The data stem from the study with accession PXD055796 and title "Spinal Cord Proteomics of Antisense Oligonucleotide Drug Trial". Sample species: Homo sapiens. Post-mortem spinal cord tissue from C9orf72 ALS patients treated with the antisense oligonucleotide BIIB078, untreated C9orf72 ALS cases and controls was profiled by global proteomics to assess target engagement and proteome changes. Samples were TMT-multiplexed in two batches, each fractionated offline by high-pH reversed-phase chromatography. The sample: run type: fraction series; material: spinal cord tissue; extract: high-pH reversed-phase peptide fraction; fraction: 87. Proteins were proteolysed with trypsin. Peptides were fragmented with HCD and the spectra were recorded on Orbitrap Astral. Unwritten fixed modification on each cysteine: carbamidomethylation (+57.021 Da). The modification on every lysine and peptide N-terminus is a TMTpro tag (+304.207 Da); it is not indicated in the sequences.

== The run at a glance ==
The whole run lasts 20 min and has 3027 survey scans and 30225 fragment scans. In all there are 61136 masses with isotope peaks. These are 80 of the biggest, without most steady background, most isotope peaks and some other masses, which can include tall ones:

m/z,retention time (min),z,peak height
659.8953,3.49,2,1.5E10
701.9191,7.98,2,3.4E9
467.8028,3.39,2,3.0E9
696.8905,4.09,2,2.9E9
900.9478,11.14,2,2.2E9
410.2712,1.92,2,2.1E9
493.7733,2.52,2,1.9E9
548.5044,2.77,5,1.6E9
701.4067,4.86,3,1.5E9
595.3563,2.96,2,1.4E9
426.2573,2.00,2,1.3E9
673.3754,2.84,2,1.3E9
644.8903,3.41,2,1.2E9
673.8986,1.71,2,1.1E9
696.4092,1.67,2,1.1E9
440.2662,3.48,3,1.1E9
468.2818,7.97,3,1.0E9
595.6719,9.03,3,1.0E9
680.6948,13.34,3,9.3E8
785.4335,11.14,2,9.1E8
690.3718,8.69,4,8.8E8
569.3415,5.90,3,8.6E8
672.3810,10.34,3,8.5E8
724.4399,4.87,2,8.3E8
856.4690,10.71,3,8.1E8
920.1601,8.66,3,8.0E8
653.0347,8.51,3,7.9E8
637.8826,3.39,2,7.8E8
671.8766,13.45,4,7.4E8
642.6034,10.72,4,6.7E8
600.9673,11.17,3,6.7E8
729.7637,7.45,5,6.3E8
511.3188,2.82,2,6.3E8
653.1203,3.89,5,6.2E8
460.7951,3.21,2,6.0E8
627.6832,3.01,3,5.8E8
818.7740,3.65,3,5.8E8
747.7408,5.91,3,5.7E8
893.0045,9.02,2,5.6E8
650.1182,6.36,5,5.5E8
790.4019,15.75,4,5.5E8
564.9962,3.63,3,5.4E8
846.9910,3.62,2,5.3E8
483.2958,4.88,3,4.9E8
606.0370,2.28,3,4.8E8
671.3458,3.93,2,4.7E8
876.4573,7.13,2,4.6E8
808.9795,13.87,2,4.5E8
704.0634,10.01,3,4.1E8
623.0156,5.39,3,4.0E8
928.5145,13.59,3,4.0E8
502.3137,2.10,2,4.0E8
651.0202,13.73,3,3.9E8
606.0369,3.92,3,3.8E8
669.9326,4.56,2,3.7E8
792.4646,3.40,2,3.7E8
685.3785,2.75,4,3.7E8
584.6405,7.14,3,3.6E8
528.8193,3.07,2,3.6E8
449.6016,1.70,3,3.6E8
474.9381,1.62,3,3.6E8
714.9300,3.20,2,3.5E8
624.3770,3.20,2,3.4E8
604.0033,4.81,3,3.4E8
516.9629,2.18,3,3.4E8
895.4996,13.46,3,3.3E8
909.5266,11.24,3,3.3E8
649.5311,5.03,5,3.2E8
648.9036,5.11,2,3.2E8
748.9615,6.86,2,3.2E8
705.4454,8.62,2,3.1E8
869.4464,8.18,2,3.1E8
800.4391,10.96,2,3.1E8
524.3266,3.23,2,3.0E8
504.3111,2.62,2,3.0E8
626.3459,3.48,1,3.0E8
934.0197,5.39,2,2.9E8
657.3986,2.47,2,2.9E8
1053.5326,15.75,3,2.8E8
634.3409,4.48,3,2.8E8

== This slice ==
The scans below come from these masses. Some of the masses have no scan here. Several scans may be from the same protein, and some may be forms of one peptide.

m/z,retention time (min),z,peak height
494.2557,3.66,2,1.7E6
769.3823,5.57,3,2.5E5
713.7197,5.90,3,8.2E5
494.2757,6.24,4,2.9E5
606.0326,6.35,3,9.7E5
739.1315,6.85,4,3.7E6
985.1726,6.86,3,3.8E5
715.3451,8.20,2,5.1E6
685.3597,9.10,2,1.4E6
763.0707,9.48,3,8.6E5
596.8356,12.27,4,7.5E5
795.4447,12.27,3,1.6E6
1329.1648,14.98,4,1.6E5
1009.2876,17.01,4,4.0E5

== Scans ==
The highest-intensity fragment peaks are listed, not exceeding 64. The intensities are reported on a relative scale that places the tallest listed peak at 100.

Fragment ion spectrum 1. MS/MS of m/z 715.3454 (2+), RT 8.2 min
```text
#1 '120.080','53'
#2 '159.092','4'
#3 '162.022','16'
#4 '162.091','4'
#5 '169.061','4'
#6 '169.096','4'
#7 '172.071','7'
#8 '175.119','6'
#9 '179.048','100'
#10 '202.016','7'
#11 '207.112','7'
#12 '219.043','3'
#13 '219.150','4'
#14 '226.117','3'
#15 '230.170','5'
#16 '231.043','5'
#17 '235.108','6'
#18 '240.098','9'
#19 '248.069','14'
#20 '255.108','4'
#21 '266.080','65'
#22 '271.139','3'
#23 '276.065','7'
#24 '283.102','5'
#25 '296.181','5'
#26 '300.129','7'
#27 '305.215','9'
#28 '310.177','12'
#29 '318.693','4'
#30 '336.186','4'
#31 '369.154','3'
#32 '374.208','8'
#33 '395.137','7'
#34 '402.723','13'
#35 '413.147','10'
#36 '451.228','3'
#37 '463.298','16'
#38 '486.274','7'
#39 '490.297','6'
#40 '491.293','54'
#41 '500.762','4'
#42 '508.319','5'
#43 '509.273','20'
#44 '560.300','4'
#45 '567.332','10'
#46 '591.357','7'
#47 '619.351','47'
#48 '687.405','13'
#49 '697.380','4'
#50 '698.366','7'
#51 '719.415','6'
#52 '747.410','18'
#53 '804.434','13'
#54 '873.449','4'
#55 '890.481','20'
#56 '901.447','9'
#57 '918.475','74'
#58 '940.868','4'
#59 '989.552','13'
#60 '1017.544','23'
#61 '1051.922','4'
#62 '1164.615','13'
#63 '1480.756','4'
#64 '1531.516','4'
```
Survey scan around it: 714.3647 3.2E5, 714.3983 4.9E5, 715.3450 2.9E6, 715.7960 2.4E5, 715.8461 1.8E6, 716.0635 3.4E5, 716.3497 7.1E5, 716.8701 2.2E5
Top candidate: WQQGNVFSC (0.99)
Peak identities:
imm. F: 120.080
imm. W: 159.092
internal-GN: 172.071
y1: 179.048
internal-FS-CO: 207.112
internal-FS: 235.108
y2-H2O: 248.069
y2: 266.080
internal-GNV: 271.139
internal-QGN: 300.129
intact tag: 305.215
y3-H2O: 395.137
y3: 413.147
a1: 463.298
b1: 491.293
a2: 591.357
b2: 619.351
a3: 719.415
b3: 747.410
b4: 804.434
a5: 890.481
b5-NH3: 901.447
b5: 918.475
a6: 989.552
b6: 1017.544
b7: 1164.615

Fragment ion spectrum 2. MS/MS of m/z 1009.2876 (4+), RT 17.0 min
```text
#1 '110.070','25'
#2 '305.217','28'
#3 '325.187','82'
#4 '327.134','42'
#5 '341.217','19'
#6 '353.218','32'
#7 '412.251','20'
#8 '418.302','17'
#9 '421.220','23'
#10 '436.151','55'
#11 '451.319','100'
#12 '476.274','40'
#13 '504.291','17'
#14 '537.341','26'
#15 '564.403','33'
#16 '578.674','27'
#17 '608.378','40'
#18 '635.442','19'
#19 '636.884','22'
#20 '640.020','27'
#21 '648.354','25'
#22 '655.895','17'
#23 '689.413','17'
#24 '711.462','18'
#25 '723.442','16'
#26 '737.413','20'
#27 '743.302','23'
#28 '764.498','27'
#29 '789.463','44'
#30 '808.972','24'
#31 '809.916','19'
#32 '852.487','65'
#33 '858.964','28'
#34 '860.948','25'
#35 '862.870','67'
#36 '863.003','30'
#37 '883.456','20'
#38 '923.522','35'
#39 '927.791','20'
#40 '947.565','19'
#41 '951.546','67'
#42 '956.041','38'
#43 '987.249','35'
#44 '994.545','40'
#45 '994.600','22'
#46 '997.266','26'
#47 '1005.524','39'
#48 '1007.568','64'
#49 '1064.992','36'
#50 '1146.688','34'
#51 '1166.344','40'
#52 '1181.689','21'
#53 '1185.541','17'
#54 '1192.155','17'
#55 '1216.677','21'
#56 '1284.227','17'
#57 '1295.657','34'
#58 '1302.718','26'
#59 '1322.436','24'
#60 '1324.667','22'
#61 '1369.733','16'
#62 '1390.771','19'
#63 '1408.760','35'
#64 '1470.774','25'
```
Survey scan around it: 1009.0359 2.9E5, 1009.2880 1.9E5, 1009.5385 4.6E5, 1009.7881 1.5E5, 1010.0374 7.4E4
Top candidate: AFLSEVQDTIPVQLVAVTDSQADFFENEAIK picked at isotope +1 (0.90)
Peak identities:
intact tag: 305.217
internal-PVQ: 325.187
internal-VQL: 341.217
y1: 451.319
y6 2+: 504.291
internal-PVQLV: 537.341
y2: 564.403
internal-PVQLVA: 608.378
y3: 635.442
b4: 723.442
b5: 852.487
b6: 951.546
y6: 1007.568
y22 2+: 1369.733
b10-H2O: 1390.771
b10: 1408.760

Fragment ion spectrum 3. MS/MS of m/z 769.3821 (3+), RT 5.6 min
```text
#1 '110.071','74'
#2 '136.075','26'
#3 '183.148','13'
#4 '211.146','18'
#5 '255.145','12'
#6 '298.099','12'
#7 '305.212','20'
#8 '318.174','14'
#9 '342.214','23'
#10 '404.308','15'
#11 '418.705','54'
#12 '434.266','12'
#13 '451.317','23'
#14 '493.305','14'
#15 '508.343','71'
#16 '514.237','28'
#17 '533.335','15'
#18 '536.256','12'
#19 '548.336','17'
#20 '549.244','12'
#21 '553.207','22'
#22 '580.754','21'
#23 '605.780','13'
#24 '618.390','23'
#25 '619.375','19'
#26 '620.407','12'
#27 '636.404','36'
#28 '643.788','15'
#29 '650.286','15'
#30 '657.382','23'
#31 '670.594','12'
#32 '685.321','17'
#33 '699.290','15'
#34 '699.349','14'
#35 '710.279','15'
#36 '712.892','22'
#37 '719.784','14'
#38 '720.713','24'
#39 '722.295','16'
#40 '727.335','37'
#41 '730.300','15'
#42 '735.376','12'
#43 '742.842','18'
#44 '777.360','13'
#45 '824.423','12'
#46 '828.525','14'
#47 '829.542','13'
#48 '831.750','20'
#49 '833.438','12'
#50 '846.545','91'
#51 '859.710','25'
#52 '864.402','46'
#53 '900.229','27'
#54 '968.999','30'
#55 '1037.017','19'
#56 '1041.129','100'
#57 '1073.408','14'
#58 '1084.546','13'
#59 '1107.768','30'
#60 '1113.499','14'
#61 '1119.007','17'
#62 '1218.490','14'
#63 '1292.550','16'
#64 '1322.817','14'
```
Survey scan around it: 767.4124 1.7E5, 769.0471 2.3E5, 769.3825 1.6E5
Top candidate: FDCHYCRDPLQGK picked at isotope +2 (0.90)
Peak identities:
imm. H: 110.071
imm. Y: 136.075
y1: 451.317
y2: 508.343
b5 2+: 514.237
y3-H2O: 618.390
y3-NH3: 619.375
y3: 636.404
a3: 699.349
b3: 727.335
y5: 846.545
b4: 864.402

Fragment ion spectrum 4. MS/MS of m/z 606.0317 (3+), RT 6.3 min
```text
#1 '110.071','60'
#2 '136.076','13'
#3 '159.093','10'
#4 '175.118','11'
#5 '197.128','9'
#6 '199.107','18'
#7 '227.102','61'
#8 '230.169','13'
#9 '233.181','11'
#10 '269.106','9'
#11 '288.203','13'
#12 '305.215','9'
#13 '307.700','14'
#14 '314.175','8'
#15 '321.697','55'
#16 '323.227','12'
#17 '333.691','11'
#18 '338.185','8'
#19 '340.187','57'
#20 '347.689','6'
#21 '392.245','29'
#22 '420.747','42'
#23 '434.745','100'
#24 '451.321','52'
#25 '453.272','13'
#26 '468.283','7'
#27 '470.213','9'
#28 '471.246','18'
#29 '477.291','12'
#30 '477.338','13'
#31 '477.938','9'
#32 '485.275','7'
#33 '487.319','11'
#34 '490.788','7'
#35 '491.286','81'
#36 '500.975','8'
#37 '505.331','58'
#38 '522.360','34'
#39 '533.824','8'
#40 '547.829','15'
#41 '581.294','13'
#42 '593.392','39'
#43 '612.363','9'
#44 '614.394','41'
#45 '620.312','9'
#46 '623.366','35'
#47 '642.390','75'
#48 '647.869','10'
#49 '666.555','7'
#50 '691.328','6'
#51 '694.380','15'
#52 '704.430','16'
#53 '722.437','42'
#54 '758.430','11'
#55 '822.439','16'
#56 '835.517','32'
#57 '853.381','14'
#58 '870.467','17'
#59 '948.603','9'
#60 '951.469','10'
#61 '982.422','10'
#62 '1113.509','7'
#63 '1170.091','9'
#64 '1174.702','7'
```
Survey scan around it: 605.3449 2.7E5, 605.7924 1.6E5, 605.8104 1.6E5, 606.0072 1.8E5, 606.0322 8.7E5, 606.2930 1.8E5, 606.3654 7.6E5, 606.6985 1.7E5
Top candidate: SLHPELLEAAK (0.99)
Peak identities:
imm. H: 110.071
internal-PE-CO: 199.107
internal-PE: 227.102
intact tag: 305.215
b3 2+: 321.697
internal-PEL: 340.187
b1: 392.245
b5 2+: 434.745
y1: 451.321
internal-PELL: 453.272
a2: 477.338
b2-H2O: 487.319
b6 2+: 491.286
b2: 505.331
y2: 522.360
b7 2+: 547.829
y3: 593.392
a3: 614.394
b3: 642.390
b9 2+: 647.869
y4-H2O: 704.430
y4: 722.437
y5: 835.517
y6: 948.603
y8: 1174.702

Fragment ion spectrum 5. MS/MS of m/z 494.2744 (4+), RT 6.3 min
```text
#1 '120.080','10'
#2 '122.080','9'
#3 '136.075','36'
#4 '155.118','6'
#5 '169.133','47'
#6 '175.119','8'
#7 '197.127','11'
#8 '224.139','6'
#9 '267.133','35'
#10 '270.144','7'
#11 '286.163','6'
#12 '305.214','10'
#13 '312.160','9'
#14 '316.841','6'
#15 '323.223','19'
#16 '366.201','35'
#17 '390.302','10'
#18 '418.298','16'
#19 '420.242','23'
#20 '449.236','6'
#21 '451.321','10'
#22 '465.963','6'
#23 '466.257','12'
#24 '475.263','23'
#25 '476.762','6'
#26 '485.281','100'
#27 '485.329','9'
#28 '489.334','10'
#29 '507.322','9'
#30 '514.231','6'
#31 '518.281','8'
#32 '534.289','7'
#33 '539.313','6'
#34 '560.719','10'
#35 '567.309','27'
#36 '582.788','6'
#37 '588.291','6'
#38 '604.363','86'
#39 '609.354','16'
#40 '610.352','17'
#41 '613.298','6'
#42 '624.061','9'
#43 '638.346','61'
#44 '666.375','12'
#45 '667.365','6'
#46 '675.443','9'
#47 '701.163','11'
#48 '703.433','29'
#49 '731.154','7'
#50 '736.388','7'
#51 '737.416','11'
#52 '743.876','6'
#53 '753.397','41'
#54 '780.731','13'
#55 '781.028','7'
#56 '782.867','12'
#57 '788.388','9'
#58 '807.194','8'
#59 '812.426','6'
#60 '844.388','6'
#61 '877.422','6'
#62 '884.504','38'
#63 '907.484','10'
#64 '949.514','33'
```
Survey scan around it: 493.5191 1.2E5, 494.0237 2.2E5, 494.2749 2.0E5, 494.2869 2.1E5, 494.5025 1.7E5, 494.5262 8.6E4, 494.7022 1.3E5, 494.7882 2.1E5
Top candidate: DFAVSTVPVSGPSHLR picked at isotope +1 (0.99)
Peak identities:
imm. F: 120.080
y1: 175.119
intact tag: 305.214
b1: 420.242
y9-H2O 2+: 466.257
y9 2+: 475.263
a2: 539.313
b2: 567.309
y5: 609.354
a3: 610.352
b3: 638.346
y6: 666.375
b4: 737.416
y7: 753.397
b6-H2O: 907.484
y9: 949.514

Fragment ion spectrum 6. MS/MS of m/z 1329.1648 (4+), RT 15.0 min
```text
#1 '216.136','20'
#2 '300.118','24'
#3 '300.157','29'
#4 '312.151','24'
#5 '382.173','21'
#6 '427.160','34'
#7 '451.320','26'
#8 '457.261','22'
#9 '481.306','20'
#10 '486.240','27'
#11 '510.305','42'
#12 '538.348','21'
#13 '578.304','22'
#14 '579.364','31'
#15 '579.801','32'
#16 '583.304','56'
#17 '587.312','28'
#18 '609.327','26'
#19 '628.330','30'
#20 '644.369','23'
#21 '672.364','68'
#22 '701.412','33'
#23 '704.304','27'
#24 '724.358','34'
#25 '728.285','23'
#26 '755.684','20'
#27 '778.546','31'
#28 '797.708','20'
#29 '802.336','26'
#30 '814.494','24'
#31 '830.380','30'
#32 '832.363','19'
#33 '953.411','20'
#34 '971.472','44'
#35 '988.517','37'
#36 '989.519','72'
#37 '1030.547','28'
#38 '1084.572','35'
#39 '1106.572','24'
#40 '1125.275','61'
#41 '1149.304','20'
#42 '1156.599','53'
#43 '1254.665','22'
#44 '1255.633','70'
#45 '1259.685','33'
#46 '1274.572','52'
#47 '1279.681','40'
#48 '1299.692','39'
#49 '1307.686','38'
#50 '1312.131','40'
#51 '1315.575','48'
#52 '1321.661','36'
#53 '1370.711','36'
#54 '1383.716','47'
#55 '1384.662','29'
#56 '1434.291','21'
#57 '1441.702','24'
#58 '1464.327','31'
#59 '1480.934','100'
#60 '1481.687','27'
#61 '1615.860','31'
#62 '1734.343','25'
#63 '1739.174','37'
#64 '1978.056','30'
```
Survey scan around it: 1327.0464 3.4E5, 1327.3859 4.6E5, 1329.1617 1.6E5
Top candidate: GFYPSDIAVEWESN(deam)GQPENNYKTTPPVLDSDGSFFLYSK picked at isotope +1 (0.60) or GFYPSDIAVEWESNGQPEN(deam)NYKTTPPVLDSDGSFFLYSK picked at isotope +1 (0.10) or GFYPSDIAVEWESNGQPENN(deam)YKTTPPVLDSDGSFFLYSK picked at isotope +1 (0.10)
Peak identities for the leading candidate:
y1: 451.320
a2: 481.306
y2: 538.348
a3: 644.369
b3: 672.364
y3: 701.412
y4: 814.494
b6: 971.472
y15 2+: 988.517
b7: 1084.572
b9: 1254.665
b10: 1383.716

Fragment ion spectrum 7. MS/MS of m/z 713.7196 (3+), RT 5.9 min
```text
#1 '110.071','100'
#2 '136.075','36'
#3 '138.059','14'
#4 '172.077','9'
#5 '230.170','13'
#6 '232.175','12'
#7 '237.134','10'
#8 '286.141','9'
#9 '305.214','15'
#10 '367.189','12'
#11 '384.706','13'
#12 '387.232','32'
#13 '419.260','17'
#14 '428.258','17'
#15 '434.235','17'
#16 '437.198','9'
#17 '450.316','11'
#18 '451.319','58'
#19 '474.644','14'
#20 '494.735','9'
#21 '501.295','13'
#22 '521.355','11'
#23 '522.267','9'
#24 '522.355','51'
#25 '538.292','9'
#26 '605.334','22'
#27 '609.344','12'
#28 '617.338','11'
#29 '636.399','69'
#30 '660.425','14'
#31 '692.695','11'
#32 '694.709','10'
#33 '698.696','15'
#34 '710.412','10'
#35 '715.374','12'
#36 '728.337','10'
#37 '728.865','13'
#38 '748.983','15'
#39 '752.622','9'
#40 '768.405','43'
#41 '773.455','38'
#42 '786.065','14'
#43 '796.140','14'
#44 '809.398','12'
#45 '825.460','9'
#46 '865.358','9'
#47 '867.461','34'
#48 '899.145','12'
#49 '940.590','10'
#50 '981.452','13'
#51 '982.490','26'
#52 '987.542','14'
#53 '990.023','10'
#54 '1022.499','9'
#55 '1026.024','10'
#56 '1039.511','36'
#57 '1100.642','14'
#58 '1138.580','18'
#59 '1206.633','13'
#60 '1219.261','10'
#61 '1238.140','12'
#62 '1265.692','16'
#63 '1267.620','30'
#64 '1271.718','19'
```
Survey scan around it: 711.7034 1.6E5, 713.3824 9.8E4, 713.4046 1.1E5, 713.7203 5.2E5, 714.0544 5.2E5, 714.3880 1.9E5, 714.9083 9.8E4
Top candidate: NWYVDGVEVHNAK (0.99)
Peak identities:
imm. H: 110.071
imm. Y: 136.075
internal-VH: 237.134
internal-GVE: 286.141
intact tag: 305.214
y4 2+: 387.232
b1: 419.260
y5-NH3 2+: 428.258
y1: 451.319
y2: 522.355
b2: 605.334
y3: 636.399
b3: 768.405
y4: 773.455
b11 2+: 809.398
b4: 867.461
b5: 982.490
b6: 1039.511
y7: 1100.642
b7: 1138.580
b8: 1267.620

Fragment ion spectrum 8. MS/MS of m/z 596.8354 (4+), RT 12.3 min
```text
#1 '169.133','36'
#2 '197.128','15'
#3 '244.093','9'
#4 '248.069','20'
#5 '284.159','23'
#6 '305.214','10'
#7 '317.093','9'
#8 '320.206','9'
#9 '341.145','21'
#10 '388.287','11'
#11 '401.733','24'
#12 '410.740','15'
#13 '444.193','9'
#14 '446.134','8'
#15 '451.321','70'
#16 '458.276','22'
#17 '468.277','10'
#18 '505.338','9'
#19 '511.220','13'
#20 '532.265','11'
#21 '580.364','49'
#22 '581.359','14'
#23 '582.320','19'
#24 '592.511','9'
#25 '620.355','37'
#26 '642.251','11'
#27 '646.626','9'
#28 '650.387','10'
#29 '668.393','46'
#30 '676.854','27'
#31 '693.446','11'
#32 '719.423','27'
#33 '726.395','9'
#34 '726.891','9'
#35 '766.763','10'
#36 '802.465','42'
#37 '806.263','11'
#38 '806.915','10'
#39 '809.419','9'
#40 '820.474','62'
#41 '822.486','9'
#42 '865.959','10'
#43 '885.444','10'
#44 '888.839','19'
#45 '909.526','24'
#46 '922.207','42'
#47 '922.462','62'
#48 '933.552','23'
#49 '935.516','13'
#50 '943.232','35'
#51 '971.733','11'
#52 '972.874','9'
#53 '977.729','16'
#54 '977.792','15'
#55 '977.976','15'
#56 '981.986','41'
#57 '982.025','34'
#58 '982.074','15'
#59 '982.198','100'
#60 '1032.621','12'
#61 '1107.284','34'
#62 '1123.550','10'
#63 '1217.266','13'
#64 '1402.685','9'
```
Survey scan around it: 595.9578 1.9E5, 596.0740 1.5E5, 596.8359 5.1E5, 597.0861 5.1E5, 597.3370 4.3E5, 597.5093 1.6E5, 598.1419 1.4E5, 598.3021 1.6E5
Top candidate: LSDVTLVPVSCSELEK (0.99)
Peak identities:
internal-PVS: 284.159
intact tag: 305.214
internal-PVSC: 444.193
y1: 451.321
b2: 505.338
y2: 580.364
b3: 620.355
y9 2+: 676.854
y3: 693.446
b4: 719.423
y10 2+: 726.395
y10 2+ 13C: 726.891
b5-H2O: 802.465
b5: 820.474
y4: 822.486
y5: 909.526
b6: 933.552
b7: 1032.621

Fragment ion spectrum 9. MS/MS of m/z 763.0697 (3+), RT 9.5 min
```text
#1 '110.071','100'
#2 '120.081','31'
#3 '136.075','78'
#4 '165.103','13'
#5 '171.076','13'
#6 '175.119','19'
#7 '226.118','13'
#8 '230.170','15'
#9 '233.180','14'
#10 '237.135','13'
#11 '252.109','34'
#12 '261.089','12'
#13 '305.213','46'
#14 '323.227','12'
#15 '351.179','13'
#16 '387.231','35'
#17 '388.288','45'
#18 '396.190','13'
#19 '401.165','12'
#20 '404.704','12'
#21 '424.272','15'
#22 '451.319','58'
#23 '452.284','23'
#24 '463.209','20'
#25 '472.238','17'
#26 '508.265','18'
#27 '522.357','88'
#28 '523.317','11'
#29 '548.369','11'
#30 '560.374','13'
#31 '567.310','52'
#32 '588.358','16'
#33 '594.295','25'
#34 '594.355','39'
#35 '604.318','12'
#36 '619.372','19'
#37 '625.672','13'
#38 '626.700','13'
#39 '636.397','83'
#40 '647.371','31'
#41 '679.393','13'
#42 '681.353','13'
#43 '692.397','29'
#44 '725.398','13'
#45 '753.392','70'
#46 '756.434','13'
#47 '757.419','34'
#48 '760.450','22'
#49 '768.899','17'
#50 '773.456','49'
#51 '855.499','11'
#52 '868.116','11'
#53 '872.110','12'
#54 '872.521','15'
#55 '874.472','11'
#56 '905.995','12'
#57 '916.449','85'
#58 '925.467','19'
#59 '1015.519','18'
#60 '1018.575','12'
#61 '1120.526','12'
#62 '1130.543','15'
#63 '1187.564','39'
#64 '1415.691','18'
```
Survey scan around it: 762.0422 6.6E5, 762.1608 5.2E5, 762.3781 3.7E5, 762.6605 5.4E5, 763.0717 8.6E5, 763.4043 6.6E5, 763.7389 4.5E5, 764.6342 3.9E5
Relative to scan 7, the neutral mass is about 148.05 Da heavier. Shared peaks include scan 7's y1, y2, y3, y4 and y4 2+. Shifted by that mass: that scan's b1 to 567.310 (b2 here), b2 to 753.392 (b3 here), b3 to 916.449 (b4 here), b4 to 1015.519 (b5 here), b5 to 1130.543 (b6 here).
Top candidate: FN(deam)WYVDGVEVHNAK (0.99)
Peak identities:
imm. H: 110.071
imm. F: 120.081
imm. Y: 136.075
internal-VH: 237.135
internal-HN: 252.109
intact tag: 305.213
internal-VHN: 351.179
y4 2+: 387.231
internal-DGVE: 401.165
y1: 451.319
b1: 452.284
y2: 522.357
b2: 567.310
y3-NH3: 619.372
y3: 636.397
a3: 725.398
b3: 753.392
y4-NH3: 756.434
y4: 773.456
y5-NH3: 855.499
y5: 872.521
b4: 916.449
b5: 1015.519
b6: 1130.543
b7: 1187.564
b9: 1415.691

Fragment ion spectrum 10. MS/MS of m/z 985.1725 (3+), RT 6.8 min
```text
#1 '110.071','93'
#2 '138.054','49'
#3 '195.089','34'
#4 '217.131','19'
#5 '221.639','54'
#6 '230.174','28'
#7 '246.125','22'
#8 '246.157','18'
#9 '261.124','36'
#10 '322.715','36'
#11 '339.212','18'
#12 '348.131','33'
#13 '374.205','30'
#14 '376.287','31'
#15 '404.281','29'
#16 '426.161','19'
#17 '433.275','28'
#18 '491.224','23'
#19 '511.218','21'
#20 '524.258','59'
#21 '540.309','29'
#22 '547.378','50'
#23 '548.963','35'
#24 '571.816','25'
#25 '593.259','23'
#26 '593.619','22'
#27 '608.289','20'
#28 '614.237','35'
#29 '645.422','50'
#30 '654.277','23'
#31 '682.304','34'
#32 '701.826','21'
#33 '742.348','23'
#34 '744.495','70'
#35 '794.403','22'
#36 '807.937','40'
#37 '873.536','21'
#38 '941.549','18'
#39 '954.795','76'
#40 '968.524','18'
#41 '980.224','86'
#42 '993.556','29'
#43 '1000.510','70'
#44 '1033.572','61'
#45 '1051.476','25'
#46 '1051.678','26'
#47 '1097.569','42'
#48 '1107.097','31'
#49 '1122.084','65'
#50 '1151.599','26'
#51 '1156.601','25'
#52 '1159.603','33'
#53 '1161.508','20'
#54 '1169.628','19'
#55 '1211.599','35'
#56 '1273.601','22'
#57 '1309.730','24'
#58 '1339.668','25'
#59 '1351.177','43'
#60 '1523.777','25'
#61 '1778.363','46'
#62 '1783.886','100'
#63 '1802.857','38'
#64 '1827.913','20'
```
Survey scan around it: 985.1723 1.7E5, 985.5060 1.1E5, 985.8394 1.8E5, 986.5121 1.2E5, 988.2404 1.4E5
Top candidate: VLQVECHPYLAQNELIAHCQAR (0.99)
Peak identities:
imm. H: 110.071
y2: 246.157
a1: 376.287
b1: 404.281
b3: 645.422
y5-NH3: 654.277
y6: 742.348
b4: 744.495
b11 2+: 807.937
b5: 873.536
y8: 968.524
b6: 1033.572
y9: 1097.569
y10: 1211.599
y11: 1339.668
y13: 1523.777
y15: 1783.886

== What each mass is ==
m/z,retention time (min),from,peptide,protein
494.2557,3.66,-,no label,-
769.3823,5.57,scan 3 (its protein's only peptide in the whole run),FDCHYCRDPLQGK picked at isotope +2,FHL1 (or a close relative) (rests on one peptide)
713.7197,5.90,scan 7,NWYVDGVEVHNAK,Immunoglobulin gamma-1 heavy chain (P0DOX5) (or a close relative)
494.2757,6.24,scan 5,DFAVSTVPVSGPSHLR picked at isotope +1,DDAH2
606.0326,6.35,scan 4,SLHPELLEAAK,ARHGAP5
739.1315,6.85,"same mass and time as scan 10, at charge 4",VLQVECHPYLAQNELIAHCQAR,AKR1A1
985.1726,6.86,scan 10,VLQVECHPYLAQNELIAHCQAR,AKR1A1
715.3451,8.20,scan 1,WQQGNVFSC,Immunoglobulin gamma-1 heavy chain (P0DOX5) (or a close relative)
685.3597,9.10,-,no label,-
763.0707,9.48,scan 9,FN(deam)WYVDGVEVHNAK,Immunoglobulin gamma-1 heavy chain (P0DOX5) (or a close relative)
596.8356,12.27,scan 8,LSDVTLVPVSCSELEK,DDAH2
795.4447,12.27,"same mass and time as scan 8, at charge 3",LSDVTLVPVSCSELEK,DDAH2
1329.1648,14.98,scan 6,GFYPSDIAVEWESN(deam)GQPENNYKTTPPVLDSDGSFFLYSK picked at isotope +1 (uncertain),Immunoglobulin gamma-1 heavy chain (P0DOX5) (or a close relative)
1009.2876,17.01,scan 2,AFLSEVQDTIPVQLVAVTDSQADFFENEAIK picked at isotope +1,ARHGAP5

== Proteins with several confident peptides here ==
- Scans 1, 6, 7 and 9: 4 peptides of Immunoglobulin gamma-1 heavy chain (P0DOX5). These scans cover residues 277-290, 373-411 and 419-427 of its 449 residues. Each could also come from a close relative.
- Scans 2 and 4: 2 peptides of Rho GTPase-activating protein 5 (ARHGAP5, Q13017). These scans cover residues 868-898 and 1349-1359 of its 1502 residues.
- Scans 5 and 8: 2 peptides of Putative hydrolase DDAH2 (DDAH2, O95865). These scans cover residues 158-173 and 252-267 of its 285 residues.